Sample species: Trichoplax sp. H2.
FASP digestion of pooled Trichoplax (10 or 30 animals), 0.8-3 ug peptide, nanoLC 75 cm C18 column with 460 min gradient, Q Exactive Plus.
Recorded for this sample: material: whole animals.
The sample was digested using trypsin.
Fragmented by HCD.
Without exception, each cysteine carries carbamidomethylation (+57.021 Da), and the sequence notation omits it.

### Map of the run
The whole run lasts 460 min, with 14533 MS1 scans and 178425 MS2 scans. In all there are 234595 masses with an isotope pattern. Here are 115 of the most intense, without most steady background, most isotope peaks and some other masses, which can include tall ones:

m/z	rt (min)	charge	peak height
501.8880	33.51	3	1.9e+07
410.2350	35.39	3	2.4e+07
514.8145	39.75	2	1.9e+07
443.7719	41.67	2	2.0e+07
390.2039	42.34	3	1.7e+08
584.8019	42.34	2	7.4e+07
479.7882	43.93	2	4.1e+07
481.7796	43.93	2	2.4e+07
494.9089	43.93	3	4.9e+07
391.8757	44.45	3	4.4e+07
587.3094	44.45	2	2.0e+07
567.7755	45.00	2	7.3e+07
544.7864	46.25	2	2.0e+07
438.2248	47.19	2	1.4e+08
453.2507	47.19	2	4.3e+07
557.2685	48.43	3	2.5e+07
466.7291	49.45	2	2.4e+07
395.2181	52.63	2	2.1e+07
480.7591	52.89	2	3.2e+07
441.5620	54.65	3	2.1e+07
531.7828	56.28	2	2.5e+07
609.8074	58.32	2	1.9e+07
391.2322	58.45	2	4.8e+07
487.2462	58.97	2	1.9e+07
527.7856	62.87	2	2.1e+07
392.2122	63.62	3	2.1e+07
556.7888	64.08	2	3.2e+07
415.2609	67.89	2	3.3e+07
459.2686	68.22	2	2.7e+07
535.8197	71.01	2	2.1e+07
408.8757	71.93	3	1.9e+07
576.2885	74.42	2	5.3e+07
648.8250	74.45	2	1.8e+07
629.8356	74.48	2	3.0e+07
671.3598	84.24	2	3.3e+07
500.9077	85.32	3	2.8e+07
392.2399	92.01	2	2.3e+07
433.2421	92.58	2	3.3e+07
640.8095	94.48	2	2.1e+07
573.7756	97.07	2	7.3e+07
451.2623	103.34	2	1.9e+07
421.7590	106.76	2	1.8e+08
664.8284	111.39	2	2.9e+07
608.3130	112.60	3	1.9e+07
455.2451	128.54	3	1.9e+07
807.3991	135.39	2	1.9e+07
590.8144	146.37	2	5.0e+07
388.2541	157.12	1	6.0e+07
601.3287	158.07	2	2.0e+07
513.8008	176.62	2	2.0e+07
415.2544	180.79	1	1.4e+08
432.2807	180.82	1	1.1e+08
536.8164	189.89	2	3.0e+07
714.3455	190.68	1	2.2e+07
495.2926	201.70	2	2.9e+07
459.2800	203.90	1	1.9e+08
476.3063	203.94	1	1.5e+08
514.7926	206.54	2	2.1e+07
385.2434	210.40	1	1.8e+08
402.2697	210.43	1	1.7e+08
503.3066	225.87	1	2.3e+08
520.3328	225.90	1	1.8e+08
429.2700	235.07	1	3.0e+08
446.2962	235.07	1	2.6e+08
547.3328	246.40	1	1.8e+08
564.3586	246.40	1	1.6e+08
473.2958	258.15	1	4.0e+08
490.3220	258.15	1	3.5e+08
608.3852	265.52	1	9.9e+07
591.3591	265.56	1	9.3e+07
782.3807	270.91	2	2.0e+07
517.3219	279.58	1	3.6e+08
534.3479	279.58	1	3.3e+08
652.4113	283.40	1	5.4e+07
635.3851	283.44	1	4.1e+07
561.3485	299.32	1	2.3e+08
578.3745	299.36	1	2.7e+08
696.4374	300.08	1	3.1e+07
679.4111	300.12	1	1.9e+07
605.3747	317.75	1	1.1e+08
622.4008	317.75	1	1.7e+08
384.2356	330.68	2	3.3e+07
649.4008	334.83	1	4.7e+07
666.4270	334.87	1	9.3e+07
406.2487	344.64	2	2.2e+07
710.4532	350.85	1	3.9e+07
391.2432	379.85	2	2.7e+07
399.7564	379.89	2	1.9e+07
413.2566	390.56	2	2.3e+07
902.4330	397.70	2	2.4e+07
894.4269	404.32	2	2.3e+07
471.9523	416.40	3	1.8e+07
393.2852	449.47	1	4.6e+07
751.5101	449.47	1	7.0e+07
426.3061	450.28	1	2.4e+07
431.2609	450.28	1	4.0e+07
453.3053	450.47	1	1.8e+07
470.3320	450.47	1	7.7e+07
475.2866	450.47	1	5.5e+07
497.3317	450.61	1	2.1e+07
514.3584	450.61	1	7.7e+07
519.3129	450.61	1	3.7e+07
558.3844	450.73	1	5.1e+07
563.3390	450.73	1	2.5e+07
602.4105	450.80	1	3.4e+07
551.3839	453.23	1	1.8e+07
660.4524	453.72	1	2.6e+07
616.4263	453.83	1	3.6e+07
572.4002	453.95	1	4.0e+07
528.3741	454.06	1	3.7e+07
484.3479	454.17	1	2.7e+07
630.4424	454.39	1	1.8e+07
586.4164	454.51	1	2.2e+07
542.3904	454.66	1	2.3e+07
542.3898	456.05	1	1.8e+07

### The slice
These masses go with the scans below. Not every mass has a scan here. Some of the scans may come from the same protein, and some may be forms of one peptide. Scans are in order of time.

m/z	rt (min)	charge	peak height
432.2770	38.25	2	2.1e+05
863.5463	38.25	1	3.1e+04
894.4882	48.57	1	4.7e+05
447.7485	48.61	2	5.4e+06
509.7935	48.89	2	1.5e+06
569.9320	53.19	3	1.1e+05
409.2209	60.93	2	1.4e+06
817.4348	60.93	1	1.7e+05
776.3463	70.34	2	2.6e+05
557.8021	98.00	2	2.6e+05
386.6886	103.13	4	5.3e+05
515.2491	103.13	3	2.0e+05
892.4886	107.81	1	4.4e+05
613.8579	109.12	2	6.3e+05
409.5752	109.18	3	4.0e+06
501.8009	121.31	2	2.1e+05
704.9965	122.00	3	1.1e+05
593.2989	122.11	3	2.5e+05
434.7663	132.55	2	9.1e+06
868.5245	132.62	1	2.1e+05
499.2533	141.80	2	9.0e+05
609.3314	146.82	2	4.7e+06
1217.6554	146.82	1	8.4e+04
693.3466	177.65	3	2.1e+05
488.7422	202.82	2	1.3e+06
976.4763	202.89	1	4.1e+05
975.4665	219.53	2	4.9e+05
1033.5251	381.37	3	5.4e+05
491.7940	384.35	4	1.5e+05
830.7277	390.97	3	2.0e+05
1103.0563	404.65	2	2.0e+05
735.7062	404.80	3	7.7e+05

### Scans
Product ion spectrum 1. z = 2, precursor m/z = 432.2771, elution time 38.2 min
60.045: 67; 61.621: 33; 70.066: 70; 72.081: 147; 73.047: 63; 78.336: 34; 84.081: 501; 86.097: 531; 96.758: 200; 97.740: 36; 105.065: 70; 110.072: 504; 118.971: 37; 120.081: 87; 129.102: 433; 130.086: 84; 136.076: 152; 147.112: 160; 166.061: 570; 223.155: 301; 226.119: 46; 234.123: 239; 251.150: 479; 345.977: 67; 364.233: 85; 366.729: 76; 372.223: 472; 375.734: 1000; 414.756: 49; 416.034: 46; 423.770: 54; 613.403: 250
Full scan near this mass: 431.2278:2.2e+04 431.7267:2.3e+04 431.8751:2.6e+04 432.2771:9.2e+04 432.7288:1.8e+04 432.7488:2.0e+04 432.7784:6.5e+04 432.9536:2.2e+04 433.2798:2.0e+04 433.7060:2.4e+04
Assignments: y1 +K = 147.11; y4 +PGA = 372.22; y6 +IK = 613.40; y7 2+ +H = 375.73; b2 +IH = 251.15; b3 +I = 364.23; y1-H2O = 129.10; y1-NH3 = 130.09; a2 = 223.16; int PGA = 226.12; imm. P = 70.07; imm. K-NH3 = 84.08; imm. L/I = 86.10; imm. H = 110.07
Best match: IHIKPGAK [very high, 99%]
Source protein: rRNA 2'-O-methyltransferase fibrillarin (TRIADDRAFT_64190, B3S5V8, Trichoplax adhaerens)

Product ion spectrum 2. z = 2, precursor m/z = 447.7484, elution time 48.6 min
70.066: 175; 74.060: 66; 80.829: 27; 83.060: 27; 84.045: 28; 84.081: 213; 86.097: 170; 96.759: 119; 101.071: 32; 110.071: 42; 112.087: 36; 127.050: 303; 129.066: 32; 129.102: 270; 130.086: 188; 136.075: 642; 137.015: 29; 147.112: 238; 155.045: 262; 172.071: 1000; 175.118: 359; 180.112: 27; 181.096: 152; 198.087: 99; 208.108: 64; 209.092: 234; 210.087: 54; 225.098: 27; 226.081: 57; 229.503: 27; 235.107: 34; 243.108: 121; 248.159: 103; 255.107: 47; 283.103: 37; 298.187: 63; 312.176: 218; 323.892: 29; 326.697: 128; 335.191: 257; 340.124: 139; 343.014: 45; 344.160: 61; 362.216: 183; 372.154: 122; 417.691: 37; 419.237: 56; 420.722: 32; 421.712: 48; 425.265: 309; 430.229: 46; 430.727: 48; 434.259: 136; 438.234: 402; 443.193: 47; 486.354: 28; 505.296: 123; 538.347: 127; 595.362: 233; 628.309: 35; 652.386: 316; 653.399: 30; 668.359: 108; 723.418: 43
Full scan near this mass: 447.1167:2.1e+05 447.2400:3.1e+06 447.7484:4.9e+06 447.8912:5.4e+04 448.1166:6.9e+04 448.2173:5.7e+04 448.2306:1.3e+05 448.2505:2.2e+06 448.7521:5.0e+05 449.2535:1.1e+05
Assignments: y1 +R = 175.12; y2 +H = 312.18; y3 +L = 425.27; y4 +L = 538.35; y5 +G = 595.36; y5 2+ = 298.19; y6 +G = 652.39; y6 2+ = 326.70; y7 +A = 723.42; y7 2+ = 362.22; y8 2+ +N = 419.24; b2 +GN = 172.07; b3 +A = 243.11; b2-NH3 = 155.05; b3-H2O = 225.10; b3-NH3 = 226.08; b4-NH3 = 283.10; b5-NH3 = 340.12; int AG-CO = 101.07; int AG = 129.07; imm. L/I = 86.10; imm. H = 110.07; imm. R-NH3 = 112.09
Best match: GNAGGLLHR [very high, 99%]
Source protein: Large ribosomal subunit protein uL15 (TRIADDRAFT_35260, B3RLA6, Trichoplax adhaerens)

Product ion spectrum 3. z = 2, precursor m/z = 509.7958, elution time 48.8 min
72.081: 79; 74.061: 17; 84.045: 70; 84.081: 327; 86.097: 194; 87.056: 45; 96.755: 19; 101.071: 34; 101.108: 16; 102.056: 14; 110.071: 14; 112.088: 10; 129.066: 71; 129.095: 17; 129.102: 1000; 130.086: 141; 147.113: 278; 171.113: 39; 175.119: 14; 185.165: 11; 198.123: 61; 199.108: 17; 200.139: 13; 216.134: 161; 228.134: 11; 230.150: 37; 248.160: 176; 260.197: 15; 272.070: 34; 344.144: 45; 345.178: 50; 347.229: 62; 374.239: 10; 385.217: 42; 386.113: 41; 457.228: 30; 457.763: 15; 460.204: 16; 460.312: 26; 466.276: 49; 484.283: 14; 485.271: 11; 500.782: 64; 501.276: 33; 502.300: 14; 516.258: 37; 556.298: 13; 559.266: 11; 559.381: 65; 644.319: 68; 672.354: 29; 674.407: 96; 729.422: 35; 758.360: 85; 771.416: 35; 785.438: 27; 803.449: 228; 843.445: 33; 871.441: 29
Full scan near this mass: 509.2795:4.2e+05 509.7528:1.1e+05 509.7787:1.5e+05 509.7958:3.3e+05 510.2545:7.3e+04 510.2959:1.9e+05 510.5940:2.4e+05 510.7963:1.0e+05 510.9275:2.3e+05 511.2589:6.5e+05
Assignments: y1 +K = 147.11; y2 +T = 248.16; y3 +V = 347.23; y4 +L = 460.31; y5 +V = 559.38; y6 +D = 674.41; y7 +E = 803.45; y8 2+ +K = 466.28; b2 +SK = 216.13; b3 +E = 345.18; b4 +D = 460.20; b5 +V = 559.27; b6 +L = 672.35; y1-H2O = 129.10; y1-NH3 = 130.09; y2-H2O = 230.15; y7-H2O = 785.44; y8-NH3 2+ = 457.76; b2-H2O = 198.12; b2-NH3 = 199.11; prec-H2O 2+ = 500.78; prec-NH3 2+ = 501.28; int EDV = 344.14; int EDVL = 457.23; imm. V = 72.08; imm. T = 74.06; imm. E-H2O = 84.05; imm. K-NH3 = 84.08; imm. L/I = 86.10; imm. K = 101.11; imm. E = 102.06
Best match: SKEDVLVTK [high, 90%]
Source protein: rRNA 2'-O-methyltransferase fibrillarin (TRIADDRAFT_64190, B3S5V8, Trichoplax adhaerens)

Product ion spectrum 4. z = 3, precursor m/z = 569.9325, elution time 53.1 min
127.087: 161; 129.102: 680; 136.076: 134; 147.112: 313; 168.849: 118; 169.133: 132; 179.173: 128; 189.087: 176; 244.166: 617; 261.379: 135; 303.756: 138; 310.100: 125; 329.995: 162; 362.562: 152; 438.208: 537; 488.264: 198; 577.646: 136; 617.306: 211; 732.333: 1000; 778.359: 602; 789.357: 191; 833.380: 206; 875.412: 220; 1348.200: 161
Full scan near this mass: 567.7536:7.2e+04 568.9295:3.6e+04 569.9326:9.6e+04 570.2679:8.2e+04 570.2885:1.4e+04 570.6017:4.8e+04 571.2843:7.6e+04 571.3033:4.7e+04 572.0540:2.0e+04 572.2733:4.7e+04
Assignments: y1 +K = 147.11; y7 = 778.36; y8 +P = 875.41; y8 2+ = 438.21; b4 = 488.26; b5 +E = 617.31; b6 +D = 732.33; b7 +T = 833.38; y1-H2O = 129.10
Best match: RMTVEDTPSGEEQTK [high, 90%]
Source protein: rRNA 2'-O-methyltransferase fibrillarin (TRIADDRAFT_64190, B3S5V8, Trichoplax adhaerens)

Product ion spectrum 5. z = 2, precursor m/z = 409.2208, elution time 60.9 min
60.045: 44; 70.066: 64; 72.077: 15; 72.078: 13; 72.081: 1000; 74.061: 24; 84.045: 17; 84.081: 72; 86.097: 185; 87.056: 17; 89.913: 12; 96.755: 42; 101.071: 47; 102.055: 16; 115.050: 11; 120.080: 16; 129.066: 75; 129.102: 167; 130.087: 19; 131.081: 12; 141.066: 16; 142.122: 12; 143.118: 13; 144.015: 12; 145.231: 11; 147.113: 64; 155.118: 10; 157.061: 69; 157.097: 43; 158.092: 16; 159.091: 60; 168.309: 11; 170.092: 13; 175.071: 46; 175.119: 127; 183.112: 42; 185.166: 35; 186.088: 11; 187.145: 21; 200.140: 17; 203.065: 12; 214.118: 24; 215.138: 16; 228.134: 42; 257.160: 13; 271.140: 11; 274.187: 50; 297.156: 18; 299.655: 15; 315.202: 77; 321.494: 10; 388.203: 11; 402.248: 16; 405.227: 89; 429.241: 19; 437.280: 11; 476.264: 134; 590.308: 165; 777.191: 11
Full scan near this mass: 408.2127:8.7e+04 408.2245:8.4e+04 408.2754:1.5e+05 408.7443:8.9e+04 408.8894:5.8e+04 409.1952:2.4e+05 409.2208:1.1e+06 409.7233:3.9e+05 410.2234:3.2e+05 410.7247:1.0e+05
Assignments: y1 +R = 175.12; y2 +V = 274.19; y3 +M = 405.23; y4 +A = 476.26; y5 +N = 590.31; b2 +AG = 129.07; b3 +V = 228.13; y1-NH3 = 158.09; y2-NH3 = 257.16; y3-NH3 = 388.20; a2 = 101.07; a3 = 200.14; int GV-CO = 129.10; int GV = 157.10; int NA = 186.09; int VN = 214.12; int GVN = 271.14; imm. V = 72.08; imm. N = 87.06
Best match: AGVNAMVR [very high, 99%]
Source protein: 2,4-dienoyl-CoA reductase (TRIADDRAFT_63390, B3S7E9, Trichoplax adhaerens)

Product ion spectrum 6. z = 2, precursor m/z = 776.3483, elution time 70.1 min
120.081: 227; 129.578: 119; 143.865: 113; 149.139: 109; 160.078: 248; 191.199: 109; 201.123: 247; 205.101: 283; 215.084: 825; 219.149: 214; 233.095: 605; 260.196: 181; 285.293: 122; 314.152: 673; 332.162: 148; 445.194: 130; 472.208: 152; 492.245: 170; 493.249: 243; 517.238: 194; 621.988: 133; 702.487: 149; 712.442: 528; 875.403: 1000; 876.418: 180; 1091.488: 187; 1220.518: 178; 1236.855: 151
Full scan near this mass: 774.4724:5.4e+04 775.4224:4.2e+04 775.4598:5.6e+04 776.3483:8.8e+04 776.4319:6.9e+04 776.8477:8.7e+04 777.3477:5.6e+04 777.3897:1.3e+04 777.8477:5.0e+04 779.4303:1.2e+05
Assignments: y8 = 875.40; y10 +DT = 1091.49; y11 +E = 1220.52; b2 +MT = 233.10; b3 +V = 332.16; b2-H2O = 215.08; b3-H2O = 314.15; a2 = 205.10; int TV = 201.12
Best match: MTVEDTPSGEEQTK [high, 90%]
Source protein: rRNA 2'-O-methyltransferase fibrillarin (TRIADDRAFT_64190, B3S5V8, Trichoplax adhaerens)

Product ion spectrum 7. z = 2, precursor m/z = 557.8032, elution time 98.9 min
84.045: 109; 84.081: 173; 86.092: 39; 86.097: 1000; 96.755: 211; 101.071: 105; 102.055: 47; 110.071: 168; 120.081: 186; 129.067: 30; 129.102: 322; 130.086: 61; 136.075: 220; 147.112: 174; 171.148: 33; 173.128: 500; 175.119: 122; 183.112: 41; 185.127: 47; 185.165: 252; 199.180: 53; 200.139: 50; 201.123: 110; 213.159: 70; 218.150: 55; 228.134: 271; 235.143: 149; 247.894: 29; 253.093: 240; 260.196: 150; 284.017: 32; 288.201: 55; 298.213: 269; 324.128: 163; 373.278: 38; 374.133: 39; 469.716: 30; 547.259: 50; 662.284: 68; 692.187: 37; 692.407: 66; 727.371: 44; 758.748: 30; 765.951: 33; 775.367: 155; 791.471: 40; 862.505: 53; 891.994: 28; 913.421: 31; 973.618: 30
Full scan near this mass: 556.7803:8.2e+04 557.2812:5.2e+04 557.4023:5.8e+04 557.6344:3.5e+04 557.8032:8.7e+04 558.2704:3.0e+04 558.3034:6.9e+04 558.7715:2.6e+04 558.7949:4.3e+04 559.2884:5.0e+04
Assignments: y1 +R = 175.12; y6 = 692.41; y7 +V = 791.47; y8 +A = 862.51; b2 +DH = 253.09; b3 +A = 324.13; imm. H = 110.07; imm. Y = 136.08
Best match: DHAVVVGVYR [moderate, 70%]
Source protein: rRNA 2'-O-methyltransferase fibrillarin (TRIADDRAFT_64190, B3S5V8, Trichoplax adhaerens), if the peptide is right

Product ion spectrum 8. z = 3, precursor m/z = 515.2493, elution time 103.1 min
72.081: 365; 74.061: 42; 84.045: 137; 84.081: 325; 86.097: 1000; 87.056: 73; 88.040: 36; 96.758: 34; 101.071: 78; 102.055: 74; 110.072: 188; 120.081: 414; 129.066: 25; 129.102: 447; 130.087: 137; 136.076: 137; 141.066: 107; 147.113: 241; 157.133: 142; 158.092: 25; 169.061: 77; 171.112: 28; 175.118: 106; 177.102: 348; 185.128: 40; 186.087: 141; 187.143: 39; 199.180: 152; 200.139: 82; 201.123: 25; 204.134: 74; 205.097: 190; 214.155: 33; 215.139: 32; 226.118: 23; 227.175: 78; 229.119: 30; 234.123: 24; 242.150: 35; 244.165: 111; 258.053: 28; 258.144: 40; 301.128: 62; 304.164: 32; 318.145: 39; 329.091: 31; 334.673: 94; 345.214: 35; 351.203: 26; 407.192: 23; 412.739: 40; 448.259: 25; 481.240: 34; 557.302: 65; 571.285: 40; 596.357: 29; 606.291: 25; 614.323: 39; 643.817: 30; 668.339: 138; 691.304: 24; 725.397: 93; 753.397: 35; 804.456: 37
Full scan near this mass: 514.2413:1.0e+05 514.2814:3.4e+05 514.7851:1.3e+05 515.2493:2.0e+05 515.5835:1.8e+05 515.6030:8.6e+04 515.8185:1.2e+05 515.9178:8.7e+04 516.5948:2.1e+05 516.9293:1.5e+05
Assignments: y1 +K = 147.11; y1 2+ = 74.06; y2 +G = 204.13; y3 +F = 351.20; y5 +GY = 571.29; y6 +P = 668.34; y6 2+ = 334.67; y10 2+ = 606.29; b2 +AN = 186.09; y1-H2O = 129.10; y1-NH3 = 130.09; b2-NH3 = 169.06; a2 = 158.09; int PGY = 318.15; int DKY = 407.19; imm. K-NH3 = 84.08; imm. N = 87.06; imm. D = 88.04; imm. H = 110.07; imm. F = 120.08; imm. Y = 136.08
Best match: ANFDKYHPGYFGK [very high, 99%]
Source protein: Large ribosomal subunit protein uL15 (TRIADDRAFT_35260, B3RLA6, Trichoplax adhaerens)

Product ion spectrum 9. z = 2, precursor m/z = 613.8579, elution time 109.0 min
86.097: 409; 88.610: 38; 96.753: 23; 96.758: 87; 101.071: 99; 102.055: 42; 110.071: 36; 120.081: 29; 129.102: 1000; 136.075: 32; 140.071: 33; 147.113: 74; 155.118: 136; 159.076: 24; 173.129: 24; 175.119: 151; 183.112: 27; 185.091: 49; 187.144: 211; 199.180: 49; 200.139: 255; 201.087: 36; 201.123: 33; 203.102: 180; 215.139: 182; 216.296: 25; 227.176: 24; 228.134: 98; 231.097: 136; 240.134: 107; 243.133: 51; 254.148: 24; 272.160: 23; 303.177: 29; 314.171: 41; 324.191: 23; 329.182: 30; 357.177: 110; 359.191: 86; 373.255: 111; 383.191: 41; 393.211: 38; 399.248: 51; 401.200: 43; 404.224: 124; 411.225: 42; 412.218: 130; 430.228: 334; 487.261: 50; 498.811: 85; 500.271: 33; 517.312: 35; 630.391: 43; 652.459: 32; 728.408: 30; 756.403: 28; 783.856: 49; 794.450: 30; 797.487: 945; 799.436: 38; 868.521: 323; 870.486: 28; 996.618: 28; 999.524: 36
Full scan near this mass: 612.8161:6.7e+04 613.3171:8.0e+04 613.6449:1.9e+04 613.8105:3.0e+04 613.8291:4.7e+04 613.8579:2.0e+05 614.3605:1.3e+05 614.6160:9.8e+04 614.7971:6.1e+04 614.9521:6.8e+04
Assignments: y1 +R = 175.12; y3 +VV = 373.26; y7 = 797.49; y7 2+ = 399.25; y8 +A = 868.52; y9 +K = 996.62; y9 2+ = 498.81; b2 +TE = 231.10; b3 +K = 359.19; b4 +A = 430.23; b4-H2O = 412.22; a2 = 203.10; int KA = 200.14; int DVV = 314.17; int EKA = 329.18; imm. L/I = 86.10; imm. E = 102.06
Best match: TEKAPVIDVVR [very high, 99%]
Source protein: Large ribosomal subunit protein uL15 (TRIADDRAFT_35260, B3RLA6, Trichoplax adhaerens)

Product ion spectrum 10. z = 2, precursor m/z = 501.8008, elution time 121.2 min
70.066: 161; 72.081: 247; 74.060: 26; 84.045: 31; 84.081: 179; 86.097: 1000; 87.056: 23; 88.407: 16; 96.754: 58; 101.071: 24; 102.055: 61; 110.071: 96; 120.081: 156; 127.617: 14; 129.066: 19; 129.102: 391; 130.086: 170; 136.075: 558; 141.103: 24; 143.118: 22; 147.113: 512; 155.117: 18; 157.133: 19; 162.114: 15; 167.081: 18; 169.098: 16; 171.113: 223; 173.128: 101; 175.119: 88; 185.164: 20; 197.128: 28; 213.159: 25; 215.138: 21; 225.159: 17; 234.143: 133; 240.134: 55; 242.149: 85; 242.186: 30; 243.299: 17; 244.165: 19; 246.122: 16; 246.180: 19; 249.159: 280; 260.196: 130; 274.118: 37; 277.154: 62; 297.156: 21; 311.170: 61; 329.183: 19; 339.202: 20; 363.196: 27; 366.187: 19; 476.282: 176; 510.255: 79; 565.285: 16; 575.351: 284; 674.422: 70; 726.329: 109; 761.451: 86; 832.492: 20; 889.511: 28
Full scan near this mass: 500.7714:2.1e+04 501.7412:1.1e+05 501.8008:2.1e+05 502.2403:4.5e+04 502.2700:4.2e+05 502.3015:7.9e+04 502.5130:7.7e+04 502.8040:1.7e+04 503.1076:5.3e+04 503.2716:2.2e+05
Assignments: y1 +R = 175.12; y3 +TS = 363.20; y4 +I = 476.28; y5 +V = 575.35; y6 +V = 674.42; y7 +S = 761.45; y8 +A = 832.49; y9 +G = 889.51; b2 +LG = 171.11; b3 +A = 242.15; b4 +S = 329.18; b4-H2O = 311.17; a2 = 143.12; imm. V = 72.08; imm. T = 74.06; imm. L/I = 86.10
Best match: LGASVVITSR [very high, 99%]
Source protein: 2,4-dienoyl-CoA reductase (TRIADDRAFT_63390, B3S7E9, Trichoplax adhaerens)

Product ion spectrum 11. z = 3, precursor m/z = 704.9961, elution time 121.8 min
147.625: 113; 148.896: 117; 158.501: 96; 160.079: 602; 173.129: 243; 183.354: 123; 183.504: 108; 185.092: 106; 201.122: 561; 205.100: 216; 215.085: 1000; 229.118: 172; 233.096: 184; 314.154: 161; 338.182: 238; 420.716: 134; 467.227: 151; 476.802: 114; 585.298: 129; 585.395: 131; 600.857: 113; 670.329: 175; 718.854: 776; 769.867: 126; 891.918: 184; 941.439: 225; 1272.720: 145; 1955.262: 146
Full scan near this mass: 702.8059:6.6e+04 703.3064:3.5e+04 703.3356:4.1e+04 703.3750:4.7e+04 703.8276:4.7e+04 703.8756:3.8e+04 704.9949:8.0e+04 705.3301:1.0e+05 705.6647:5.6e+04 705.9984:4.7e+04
Assignments: y2 +YR = 338.18; y3 +E = 467.23; y11 2+ = 670.33; y12 2+ +P = 718.85; b2 +MT = 233.10; b2-H2O = 215.09; b3-H2O = 314.15; a2 = 205.10; int TV-CO = 173.13; int PS = 185.09; int TV = 201.12; int VE = 229.12
Best match: MTVEDTPSGEEQTKIEYR [high, 90%]
Source protein: rRNA 2'-O-methyltransferase fibrillarin (TRIADDRAFT_64190, B3S5V8, Trichoplax adhaerens)

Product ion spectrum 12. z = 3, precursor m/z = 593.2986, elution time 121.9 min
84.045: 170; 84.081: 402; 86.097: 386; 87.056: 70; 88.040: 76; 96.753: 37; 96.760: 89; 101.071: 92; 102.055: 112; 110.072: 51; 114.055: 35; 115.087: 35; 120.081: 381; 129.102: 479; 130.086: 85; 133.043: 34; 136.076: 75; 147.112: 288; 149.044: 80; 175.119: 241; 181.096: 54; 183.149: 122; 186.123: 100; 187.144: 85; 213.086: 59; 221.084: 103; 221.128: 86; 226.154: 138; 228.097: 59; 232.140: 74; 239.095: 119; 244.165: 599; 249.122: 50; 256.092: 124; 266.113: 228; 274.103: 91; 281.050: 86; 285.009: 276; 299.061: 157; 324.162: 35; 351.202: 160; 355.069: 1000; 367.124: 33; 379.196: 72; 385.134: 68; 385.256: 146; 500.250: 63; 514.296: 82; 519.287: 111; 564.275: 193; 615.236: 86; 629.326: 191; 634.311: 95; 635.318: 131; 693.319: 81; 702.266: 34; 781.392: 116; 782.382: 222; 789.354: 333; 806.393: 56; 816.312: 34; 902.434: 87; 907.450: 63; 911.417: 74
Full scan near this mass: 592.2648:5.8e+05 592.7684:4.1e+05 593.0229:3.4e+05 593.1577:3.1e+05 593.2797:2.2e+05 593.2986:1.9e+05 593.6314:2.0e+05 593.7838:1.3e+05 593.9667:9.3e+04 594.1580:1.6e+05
Assignments: y1 +R = 175.12; y4 +PYE = 564.28; y5 +E = 693.32; y7 +TL = 907.45; imm. E-H2O = 84.05; imm. K-NH3 = 84.08; imm. L/I = 86.10; imm. Q = 101.07; imm. E = 102.06; imm. Y = 136.08
Best match: M[Oxidation]KPQEQITLEPYER [high, 90%]
Source protein: rRNA 2'-O-methyltransferase fibrillarin (TRIADDRAFT_64190, B3S5V8, Trichoplax adhaerens)

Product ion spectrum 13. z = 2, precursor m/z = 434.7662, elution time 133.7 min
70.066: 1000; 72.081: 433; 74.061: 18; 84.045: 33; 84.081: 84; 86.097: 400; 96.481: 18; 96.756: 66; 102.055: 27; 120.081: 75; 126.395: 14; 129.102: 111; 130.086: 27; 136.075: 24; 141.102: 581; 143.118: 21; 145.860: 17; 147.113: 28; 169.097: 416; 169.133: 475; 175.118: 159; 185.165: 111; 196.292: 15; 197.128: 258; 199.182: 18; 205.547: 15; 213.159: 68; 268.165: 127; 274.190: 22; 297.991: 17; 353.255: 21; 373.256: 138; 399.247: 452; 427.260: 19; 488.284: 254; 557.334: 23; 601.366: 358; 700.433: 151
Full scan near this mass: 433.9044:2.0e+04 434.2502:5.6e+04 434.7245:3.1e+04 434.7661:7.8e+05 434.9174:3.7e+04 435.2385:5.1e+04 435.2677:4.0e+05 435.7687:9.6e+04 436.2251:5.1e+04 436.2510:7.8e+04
Against scan 9, the neutral mass is about 358.18 Da lighter. Recurring here: that scan's y1, y3 and y7 2+.
Assignments: y1 +R = 175.12; y2 +V = 274.19; y3 +V = 373.26; y4 +D = 488.28; y5 +I = 601.37; y6 +V = 700.43; y7 2+ +P = 399.25; b2 +AP = 169.10; b3 +V = 268.17; a2 = 141.10; int PV-CO = 169.13; int VI-CO = 185.17; int PV = 197.13; int VI = 213.16; imm. P = 70.07; imm. V = 72.08; imm. L/I = 86.10
Best match: APVIDVVR [very high, 99%]
Source protein: Large ribosomal subunit protein uL15 (TRIADDRAFT_35260, B3RLA6, Trichoplax adhaerens)

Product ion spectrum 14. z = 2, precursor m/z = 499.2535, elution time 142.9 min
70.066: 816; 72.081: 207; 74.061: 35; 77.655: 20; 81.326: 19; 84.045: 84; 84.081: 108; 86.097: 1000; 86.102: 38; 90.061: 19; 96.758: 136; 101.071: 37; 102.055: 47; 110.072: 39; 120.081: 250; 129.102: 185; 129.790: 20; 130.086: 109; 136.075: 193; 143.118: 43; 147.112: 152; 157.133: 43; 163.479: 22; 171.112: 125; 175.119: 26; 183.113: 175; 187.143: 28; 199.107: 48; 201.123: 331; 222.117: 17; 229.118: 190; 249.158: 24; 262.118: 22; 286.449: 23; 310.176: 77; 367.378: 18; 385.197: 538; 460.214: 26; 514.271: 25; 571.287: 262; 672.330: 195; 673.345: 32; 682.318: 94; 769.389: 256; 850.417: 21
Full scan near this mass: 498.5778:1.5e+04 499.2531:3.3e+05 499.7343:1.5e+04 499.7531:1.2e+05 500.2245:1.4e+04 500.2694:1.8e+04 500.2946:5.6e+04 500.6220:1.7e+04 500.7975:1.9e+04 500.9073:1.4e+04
Assignments: y1 +K = 147.11; y2 +Y = 310.18; y4 +GF = 514.27; y5 +G = 571.29; y6 +T = 672.33; y7 +P = 769.39; y7 2+ = 385.20; b2 +LD = 229.12; y1-H2O = 129.10; y1-NH3 = 130.09; a2 = 201.12; int PT-CO = 171.11; int PT = 199.11; int GGF = 262.12; imm. P = 70.07; imm. T = 74.06; imm. K-NH3 = 84.08; imm. L/I = 86.10; imm. F = 120.08; imm. Y = 136.08
Best match: LDPTGGFYK [very high, 99%]
Source protein: 2,4-dienoyl-CoA reductase (TRIADDRAFT_63390, B3S7E9, Trichoplax adhaerens)

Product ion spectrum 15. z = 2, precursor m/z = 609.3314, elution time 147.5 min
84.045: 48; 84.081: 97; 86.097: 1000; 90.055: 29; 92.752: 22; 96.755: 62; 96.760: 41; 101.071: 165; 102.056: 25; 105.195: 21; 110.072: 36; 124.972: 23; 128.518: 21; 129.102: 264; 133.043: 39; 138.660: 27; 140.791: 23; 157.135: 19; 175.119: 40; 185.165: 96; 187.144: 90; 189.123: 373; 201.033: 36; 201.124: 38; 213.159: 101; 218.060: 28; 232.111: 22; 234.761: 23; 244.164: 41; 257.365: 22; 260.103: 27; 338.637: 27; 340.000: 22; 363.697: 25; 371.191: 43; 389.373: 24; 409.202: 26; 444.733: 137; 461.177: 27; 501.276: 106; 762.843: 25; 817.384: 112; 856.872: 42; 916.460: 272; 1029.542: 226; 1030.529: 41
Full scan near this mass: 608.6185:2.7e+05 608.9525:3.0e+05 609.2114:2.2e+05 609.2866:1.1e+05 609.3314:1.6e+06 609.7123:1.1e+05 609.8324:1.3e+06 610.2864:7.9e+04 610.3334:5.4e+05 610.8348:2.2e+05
Assignments: y1 +A = 90.06; y2 +V = 189.12; b8 = 817.38; b8 2+ = 409.20; b9 +V = 916.46; b10 +L = 1029.54; int VL-CO = 185.17; int VL = 213.16; imm. K-NH3 = 84.08; imm. L/I = 86.10; imm. C(cam) = 133.04
Best match: IKDVGGSCVLVA [high, 90%]
Source protein: Large ribosomal subunit protein uL15 (TRIADDRAFT_35260, B3RLA6, Trichoplax adhaerens)

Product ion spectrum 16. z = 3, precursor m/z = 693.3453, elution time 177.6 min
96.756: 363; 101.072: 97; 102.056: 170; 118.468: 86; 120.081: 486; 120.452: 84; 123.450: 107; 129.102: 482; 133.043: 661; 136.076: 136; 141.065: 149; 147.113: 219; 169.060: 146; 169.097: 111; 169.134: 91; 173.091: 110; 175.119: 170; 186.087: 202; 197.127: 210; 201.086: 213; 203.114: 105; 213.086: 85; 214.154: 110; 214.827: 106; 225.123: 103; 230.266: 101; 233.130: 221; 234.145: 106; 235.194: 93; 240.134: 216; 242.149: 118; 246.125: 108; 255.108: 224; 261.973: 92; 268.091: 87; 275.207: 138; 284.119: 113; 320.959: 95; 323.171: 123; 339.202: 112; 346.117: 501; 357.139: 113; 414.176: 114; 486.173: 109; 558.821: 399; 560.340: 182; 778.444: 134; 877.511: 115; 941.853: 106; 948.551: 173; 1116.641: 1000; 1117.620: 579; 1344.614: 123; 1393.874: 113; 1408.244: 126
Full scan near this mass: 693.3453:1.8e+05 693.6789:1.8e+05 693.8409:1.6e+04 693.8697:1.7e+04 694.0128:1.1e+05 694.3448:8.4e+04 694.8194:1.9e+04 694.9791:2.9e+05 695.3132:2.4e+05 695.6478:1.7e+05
Assignments: y1 +K = 147.11; y2 +K = 275.21; y5 +GEV = 560.34; y7 +FA = 778.44; y8 +V = 877.51; y9 +A = 948.55; y11 +PA = 1116.64; y11 2+ = 558.82; b2 +AN = 186.09; b3 +C = 346.12; y1-H2O = 129.10; b2-NH3 = 169.06; int PAA = 240.13; int AAV = 242.15; int PAAV = 339.20; imm. E = 102.06; imm. F = 120.08; imm. C(cam) = 133.04
Best match: ANCIDSTAEPAAVFAGEVKK [high, 90%]
Source protein: rRNA 2'-O-methyltransferase fibrillarin (TRIADDRAFT_64190, B3S5V8, Trichoplax adhaerens)

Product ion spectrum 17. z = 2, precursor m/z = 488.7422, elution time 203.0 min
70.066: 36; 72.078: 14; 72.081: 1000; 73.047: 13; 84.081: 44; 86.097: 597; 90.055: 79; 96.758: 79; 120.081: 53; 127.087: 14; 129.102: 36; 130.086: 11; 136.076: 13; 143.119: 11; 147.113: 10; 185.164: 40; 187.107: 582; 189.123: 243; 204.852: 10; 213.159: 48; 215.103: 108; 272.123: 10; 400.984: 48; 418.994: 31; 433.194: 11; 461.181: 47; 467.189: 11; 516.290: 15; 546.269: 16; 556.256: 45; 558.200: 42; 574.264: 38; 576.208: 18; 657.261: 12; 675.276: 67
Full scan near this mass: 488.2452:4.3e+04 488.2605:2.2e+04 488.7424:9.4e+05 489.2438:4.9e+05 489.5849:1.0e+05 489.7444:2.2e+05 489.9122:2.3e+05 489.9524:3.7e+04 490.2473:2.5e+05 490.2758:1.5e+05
Against scan 15, the neutral mass is about 241.18 Da lighter. Recurring here: that scan's y1 and y2. Moved by the same mass: that scan's b8 to 576.21 (b6 here), b9 to 675.28 (b7 here).
Assignments: y1 +A = 90.06; y2 +V = 189.12; b2 +DV = 215.10; b3 +G = 272.12; b6 +GSC = 576.21; b7 +V = 675.28; b6-H2O = 558.20; b7-H2O = 657.26; a2 = 187.11; int VL-CO = 185.16; int VL = 213.16; imm. V = 72.08; imm. L/I = 86.10
Best match: DVGGSCVLVA [very high, 99%]
Source protein: Large ribosomal subunit protein uL15 (TRIADDRAFT_35260, B3RLA6, Trichoplax adhaerens)

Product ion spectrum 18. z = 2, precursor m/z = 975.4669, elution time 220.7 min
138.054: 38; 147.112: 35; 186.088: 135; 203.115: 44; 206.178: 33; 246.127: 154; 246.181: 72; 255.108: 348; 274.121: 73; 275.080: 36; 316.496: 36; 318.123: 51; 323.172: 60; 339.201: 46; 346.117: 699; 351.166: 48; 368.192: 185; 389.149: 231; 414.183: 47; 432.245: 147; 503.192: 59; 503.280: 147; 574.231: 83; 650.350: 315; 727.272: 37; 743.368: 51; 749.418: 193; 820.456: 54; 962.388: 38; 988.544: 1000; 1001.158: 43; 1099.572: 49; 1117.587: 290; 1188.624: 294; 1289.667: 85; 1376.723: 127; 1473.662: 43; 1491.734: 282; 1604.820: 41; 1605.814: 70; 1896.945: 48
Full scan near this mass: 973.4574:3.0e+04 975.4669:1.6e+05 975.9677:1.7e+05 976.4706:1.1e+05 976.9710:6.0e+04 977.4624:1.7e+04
Relative to scan 16, the neutral mass is about 128.09 Da lighter. Recurring here: scan 16's b2, b3 and y1. Shifted by that mass: scan 16's y5 to 432.25 (y4 here), y7 to 650.35 (y6 here), y8 to 749.42 (y7 here), y9 to 820.46 (y8 here), y11 to 988.54 (y10 here).
Assignments: y1 +K = 147.11; y2 +V = 246.18; y4 +GE = 432.25; y5 +A = 503.28; y6 +F = 650.35; y7 +V = 749.42; y8 +A = 820.46; y10 +PA = 988.54; y11 +E = 1117.59; y12 +A = 1188.62; y13 +T = 1289.67; y15 +DS = 1491.73; y16 +I = 1604.82; b2 +AN = 186.09; b3 +C = 346.12; b5 +ID = 574.23; b9 = 962.39; y11-H2O = 1099.57; a3 = 318.12; int CI-CO = 246.13; int CI = 274.12; int NC = 275.08; int PAAV = 339.20; int CID = 389.15; int NCID = 503.19; y16 13C = 1605.81
Best match: ANCIDSTAEPAAVFAGEVK [very high, 99%]
Source protein: rRNA 2'-O-methyltransferase fibrillarin (TRIADDRAFT_64190, B3S5V8, Trichoplax adhaerens)

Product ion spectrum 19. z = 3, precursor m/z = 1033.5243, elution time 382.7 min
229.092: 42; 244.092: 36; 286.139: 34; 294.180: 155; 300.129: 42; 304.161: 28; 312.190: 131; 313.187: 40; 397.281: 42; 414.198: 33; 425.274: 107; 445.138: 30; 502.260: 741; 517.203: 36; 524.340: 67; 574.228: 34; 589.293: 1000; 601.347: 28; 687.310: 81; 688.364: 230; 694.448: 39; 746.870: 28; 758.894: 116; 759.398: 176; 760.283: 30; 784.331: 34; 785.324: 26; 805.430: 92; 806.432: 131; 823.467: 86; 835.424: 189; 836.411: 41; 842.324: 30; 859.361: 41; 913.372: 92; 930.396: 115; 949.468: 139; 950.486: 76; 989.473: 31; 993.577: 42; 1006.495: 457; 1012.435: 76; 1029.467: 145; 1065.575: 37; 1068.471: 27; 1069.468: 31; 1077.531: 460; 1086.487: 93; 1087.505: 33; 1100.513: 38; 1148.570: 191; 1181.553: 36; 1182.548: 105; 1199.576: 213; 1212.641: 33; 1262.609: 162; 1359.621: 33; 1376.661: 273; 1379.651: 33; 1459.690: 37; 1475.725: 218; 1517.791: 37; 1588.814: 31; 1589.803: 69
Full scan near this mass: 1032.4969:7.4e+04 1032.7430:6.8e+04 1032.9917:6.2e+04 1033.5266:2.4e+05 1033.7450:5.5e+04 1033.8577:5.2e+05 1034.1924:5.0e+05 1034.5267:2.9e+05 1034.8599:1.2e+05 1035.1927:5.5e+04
Assignments: y2 +ER = 304.16; y4 +PT = 502.26; y5 +S = 589.29; y6 +V = 688.36; y7 +F = 835.42; y8 +N = 949.47; y9 +G = 1006.50; y10 +A = 1077.53; y11 +A = 1148.57; y12 +N = 1262.61; y13 +N = 1376.66; y14 +V = 1475.73; y15 +I = 1588.81; b3 +AVD = 286.14; b4 +Q = 414.20; b5 +C = 574.23; b6 +L = 687.31; b8 +NE = 930.40; b9 +V = 1029.47; b10 +G = 1086.49; b11 +L = 1199.58; y9-NH3 = 989.47; y13-NH3 = 1359.62; b7-NH3 = 784.33; b8-NH3 = 913.37; b9-NH3 = 1012.44; b10-H2O = 1068.47; b10-NH3 = 1069.47; b11-H2O = 1181.55; b11-NH3 = 1182.55; b13-H2O = 1379.65; int NN = 229.09; int DQ = 244.09; int LPT-H2O = 294.18; int NNA = 300.13; int LPT = 312.19; int LPTL = 425.27; int PTLIV = 524.34
Best match: AVDQCLNEVGLPTLIVNNAAGNFVSPTER [very high, 99%]
Source protein: 2,4-dienoyl-CoA reductase (TRIADDRAFT_63390, B3S7E9, Trichoplax adhaerens)

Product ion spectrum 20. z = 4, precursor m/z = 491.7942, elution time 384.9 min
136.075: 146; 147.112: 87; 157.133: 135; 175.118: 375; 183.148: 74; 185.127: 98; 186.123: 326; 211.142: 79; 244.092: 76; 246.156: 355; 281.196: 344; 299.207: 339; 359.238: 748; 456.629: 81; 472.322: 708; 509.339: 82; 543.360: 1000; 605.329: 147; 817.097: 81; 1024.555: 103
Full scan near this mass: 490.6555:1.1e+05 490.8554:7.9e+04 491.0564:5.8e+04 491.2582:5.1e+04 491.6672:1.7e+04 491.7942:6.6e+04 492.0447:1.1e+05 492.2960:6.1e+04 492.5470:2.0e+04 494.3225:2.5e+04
Assignments: y1 +R = 175.12; y2 +A = 246.16; y3 +I = 359.24; y4 +L = 472.32; y5 +A = 543.36; b2 +GK = 186.12; b3 +L = 299.21; b5 +PI = 509.34; b11 2+ = 605.33; b3-H2O = 281.20; int AL-CO = 157.13; int LP-CO = 183.15; int AL = 185.13; int LP = 211.14
Best match: GKLPIVNKEDDLVALIAR [very high, 99%]
Source protein: Inosine-5'-monophosphate dehydrogenase (TRIADDRAFT_50297, B3RXY8, Trichoplax adhaerens)

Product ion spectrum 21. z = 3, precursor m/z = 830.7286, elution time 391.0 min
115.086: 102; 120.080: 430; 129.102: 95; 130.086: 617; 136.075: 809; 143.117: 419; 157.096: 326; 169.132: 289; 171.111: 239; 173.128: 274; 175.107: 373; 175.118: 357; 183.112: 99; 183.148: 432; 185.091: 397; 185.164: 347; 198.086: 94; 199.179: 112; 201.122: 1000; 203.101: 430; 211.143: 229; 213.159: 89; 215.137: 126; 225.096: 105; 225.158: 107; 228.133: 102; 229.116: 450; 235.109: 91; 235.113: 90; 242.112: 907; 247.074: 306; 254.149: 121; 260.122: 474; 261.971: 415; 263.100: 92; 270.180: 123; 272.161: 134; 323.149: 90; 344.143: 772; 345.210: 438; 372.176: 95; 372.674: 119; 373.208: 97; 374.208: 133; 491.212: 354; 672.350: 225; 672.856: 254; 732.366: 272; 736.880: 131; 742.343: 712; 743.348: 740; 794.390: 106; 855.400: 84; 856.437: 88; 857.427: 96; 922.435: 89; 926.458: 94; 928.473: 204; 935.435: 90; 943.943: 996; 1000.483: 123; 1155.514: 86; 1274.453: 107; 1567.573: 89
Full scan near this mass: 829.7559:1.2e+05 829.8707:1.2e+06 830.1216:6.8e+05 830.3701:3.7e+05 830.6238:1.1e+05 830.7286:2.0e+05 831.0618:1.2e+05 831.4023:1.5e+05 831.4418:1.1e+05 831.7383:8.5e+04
Assignments: y1 +R = 175.12; y6 = 732.37; y11 2+ = 672.35; y12 2+ +E = 736.88; y13 2+ +D = 794.39; y16 2+ +PSD = 943.94; y17 2+ +L = 1000.48; b2 +DI = 229.12; b3 +D = 344.14; b4 +F = 491.21; a2 = 201.12; imm. F = 120.08; y11 2+ 13C = 672.86
Best match: DIDFLPSDDENRLLDEVMTPR [high, 90%]
Source protein: Inosine-5'-monophosphate dehydrogenase (TRIADDRAFT_50297, B3RXY8, Trichoplax adhaerens)

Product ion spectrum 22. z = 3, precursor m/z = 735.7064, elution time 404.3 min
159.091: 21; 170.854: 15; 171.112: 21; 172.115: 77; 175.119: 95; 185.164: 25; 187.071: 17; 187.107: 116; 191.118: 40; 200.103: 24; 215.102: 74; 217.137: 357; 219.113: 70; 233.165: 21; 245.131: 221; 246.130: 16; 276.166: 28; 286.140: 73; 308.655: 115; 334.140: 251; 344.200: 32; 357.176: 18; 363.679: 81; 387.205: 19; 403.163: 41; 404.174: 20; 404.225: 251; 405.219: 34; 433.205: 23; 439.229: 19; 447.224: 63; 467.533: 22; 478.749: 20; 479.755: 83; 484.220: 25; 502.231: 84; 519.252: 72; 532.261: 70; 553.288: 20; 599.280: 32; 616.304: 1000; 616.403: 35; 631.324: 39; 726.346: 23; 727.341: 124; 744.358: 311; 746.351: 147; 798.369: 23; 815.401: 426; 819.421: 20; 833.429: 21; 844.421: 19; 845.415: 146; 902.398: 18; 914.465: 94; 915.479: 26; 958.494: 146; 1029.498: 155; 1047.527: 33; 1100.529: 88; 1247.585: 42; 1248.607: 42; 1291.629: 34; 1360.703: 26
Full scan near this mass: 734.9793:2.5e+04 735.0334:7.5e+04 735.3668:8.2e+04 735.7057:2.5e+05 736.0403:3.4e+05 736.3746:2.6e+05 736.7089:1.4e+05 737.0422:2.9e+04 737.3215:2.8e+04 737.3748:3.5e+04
Assignments: y1 +R = 175.12; y2 +T = 276.17; y3 +Q = 404.23; y4 +D = 519.25; y5 +P = 616.30; y5 2+ = 308.66; y6 +Q = 744.36; y7 +A = 815.40; y8 +V = 914.47; y9 +D = 1029.50; y10 +A = 1100.53; y11 +F = 1247.59; y12 +I = 1360.70; b2 +ML = 245.13; b3 +V = 344.20; b5 +GM = 532.26; b6 +V = 631.32; b7 +D = 746.35; b8 +V = 845.42; b9 +I = 958.49; b12 +FAD = 1291.63; y3-NH3 = 387.21; y4-NH3 = 502.23; y5-NH3 = 599.28; y6-H2O = 726.35; y6-NH3 = 727.34; y6-H2O 2+ = 363.68; y7-NH3 = 798.37; a2 = 217.14; int VA = 171.11; int AD = 187.07; int VD-CO = 187.11; int FA-CO = 191.12; int AQ = 200.10; int VD = 215.10; int FA = 219.11; int ADV = 286.14; int FAD = 334.14; int ADVA = 357.18; int GMVD = 403.16; int FADV = 433.21; int IFAD = 447.22
Best match: MLVGMVDVIFADVAQPDQTR [very high, 99%]
Source protein: rRNA 2'-O-methyltransferase fibrillarin (TRIADDRAFT_64190, B3S5V8, Trichoplax adhaerens)

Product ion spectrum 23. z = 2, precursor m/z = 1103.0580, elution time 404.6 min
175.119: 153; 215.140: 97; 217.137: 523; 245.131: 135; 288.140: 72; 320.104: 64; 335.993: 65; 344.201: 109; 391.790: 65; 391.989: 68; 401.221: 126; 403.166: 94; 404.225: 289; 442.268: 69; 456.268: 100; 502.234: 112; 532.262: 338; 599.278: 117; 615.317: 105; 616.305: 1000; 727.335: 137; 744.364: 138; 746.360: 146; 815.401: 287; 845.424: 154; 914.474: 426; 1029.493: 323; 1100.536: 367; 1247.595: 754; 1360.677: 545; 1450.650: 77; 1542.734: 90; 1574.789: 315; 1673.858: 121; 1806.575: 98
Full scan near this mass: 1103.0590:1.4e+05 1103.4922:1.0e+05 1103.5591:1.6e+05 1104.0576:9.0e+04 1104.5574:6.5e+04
The same neutral mass as scan 22, at another charge and at about the same time. Recurring here: scan 22's y5, y6, y7, y8, y9, y10, y11 and y12.
Assignments: y1 +R = 175.12; y3 +QT = 404.23; y5 +PD = 616.31; y6 +Q = 744.36; y7 +A = 815.40; y8 +V = 914.47; y9 +D = 1029.49; y10 +A = 1100.54; y11 +F = 1247.60; y12 +I = 1360.68; y14 +DV = 1574.79; y15 +V = 1673.86; b2 +ML = 245.13; b3 +V = 344.20; b4 +G = 401.22; b5 +M = 532.26; b7 +VD = 746.36; b8 +V = 845.42; y4-NH3 = 502.23; y5-NH3 = 599.28; y6-NH3 = 727.34; a2 = 217.14; int VGM = 288.14; int GMVD = 403.17
Best match: MLVGMVDVIFADVAQPDQTR [very high, 99%]
Source protein: rRNA 2'-O-methyltransferase fibrillarin (TRIADDRAFT_64190, B3S5V8, Trichoplax adhaerens)

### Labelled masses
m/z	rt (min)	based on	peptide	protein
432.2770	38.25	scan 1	IHIKPGAK	rRNA 2'-O-methyltransferase fibrillarin (B3S5V8)
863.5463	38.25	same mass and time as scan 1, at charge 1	IHIKPGAK	rRNA 2'-O-methyltransferase fibrillarin (B3S5V8)
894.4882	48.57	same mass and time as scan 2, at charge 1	GNAGGLLHR	Large ribosomal subunit protein uL15 (B3RLA6)
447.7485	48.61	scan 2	GNAGGLLHR	Large ribosomal subunit protein uL15 (B3RLA6)
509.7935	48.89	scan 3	SKEDVLVTK	rRNA 2'-O-methyltransferase fibrillarin (B3S5V8)
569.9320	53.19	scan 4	RMTVEDTPSGEEQTK	rRNA 2'-O-methyltransferase fibrillarin (B3S5V8)
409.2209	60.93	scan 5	AGVNAMVR	2,4-dienoyl-CoA reductase (B3S7E9)
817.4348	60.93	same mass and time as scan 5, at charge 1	AGVNAMVR	2,4-dienoyl-CoA reductase (B3S7E9)
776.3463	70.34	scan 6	MTVEDTPSGEEQTK	rRNA 2'-O-methyltransferase fibrillarin (B3S5V8)
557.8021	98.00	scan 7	DHAVVVGVYR (uncertain)	rRNA 2'-O-methyltransferase fibrillarin (B3S5V8), if the peptide is right
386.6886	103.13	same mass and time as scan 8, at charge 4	ANFDKYHPGYFGK	Large ribosomal subunit protein uL15 (B3RLA6)
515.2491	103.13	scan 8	ANFDKYHPGYFGK	Large ribosomal subunit protein uL15 (B3RLA6)
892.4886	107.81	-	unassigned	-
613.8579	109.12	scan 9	TEKAPVIDVVR	Large ribosomal subunit protein uL15 (B3RLA6)
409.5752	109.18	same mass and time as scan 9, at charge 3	TEKAPVIDVVR	Large ribosomal subunit protein uL15 (B3RLA6)
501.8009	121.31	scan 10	LGASVVITSR	2,4-dienoyl-CoA reductase (B3S7E9)
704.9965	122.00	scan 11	MTVEDTPSGEEQTKIEYR	rRNA 2'-O-methyltransferase fibrillarin (B3S5V8)
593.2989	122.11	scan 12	M[Oxidation]KPQEQITLEPYER	rRNA 2'-O-methyltransferase fibrillarin (B3S5V8)
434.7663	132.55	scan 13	APVIDVVR	Large ribosomal subunit protein uL15 (B3RLA6)
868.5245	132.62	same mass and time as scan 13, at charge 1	APVIDVVR	Large ribosomal subunit protein uL15 (B3RLA6)
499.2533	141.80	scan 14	LDPTGGFYK	2,4-dienoyl-CoA reductase (B3S7E9)
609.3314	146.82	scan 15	IKDVGGSCVLVA	Large ribosomal subunit protein uL15 (B3RLA6)
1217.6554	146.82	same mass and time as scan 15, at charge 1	IKDVGGSCVLVA	Large ribosomal subunit protein uL15 (B3RLA6)
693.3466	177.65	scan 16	ANCIDSTAEPAAVFAGEVKK	rRNA 2'-O-methyltransferase fibrillarin (B3S5V8)
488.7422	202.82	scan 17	DVGGSCVLVA	Large ribosomal subunit protein uL15 (B3RLA6)
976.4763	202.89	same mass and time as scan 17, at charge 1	DVGGSCVLVA	Large ribosomal subunit protein uL15 (B3RLA6)
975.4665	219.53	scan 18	ANCIDSTAEPAAVFAGEVK	rRNA 2'-O-methyltransferase fibrillarin (B3S5V8)
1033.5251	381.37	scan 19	AVDQCLNEVGLPTLIVNNAAGNFVSPTER	2,4-dienoyl-CoA reductase (B3S7E9)
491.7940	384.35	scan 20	GKLPIVNKEDDLVALIAR	Inosine-5'-monophosphate dehydrogenase (B3RXY8)
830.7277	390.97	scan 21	DIDFLPSDDENRLLDEVMTPR	Inosine-5'-monophosphate dehydrogenase (B3RXY8)
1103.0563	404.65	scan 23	MLVGMVDVIFADVAQPDQTR	rRNA 2'-O-methyltransferase fibrillarin (B3S5V8)
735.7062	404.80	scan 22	MLVGMVDVIFADVAQPDQTR	rRNA 2'-O-methyltransferase fibrillarin (B3S5V8)

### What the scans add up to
- Scans 1, 3, 4, 6, 11, 12, 16, 18, 22 and 23: 9 peptides of rRNA 2'-O-methyltransferase fibrillarin (TRIADDRAFT_64190, B3S5V8, Trichoplax adhaerens). These scans cover residues 89-97, 110-128, 148-155, 218-237, 259-278 and 284-297 of its 312 residues. Scan 7 may belong here too.
- Scans 2, 8, 9, 13, 15 and 17: 6 peptides of Large ribosomal subunit protein uL15 (TRIADDRAFT_35260, B3RLA6, Trichoplax adhaerens). These scans cover residues 33-41, 43-55, 94-104 and 136-147 of its 147 residues.
- Scans 5, 10, 14 and 19: 4 peptides of 2,4-dienoyl-CoA reductase (TRIADDRAFT_63390, B3S7E9, Trichoplax adhaerens). These scans cover residues 32-41, 72-100, 160-167 and 197-205 of its 280 residues.
- Scans 20 and 21: 2 peptides of Inosine-5'-monophosphate dehydrogenase (TRIADDRAFT_50297, B3RXY8, Trichoplax adhaerens). These scans cover residues 161-181 and 206-223 of its 512 residues.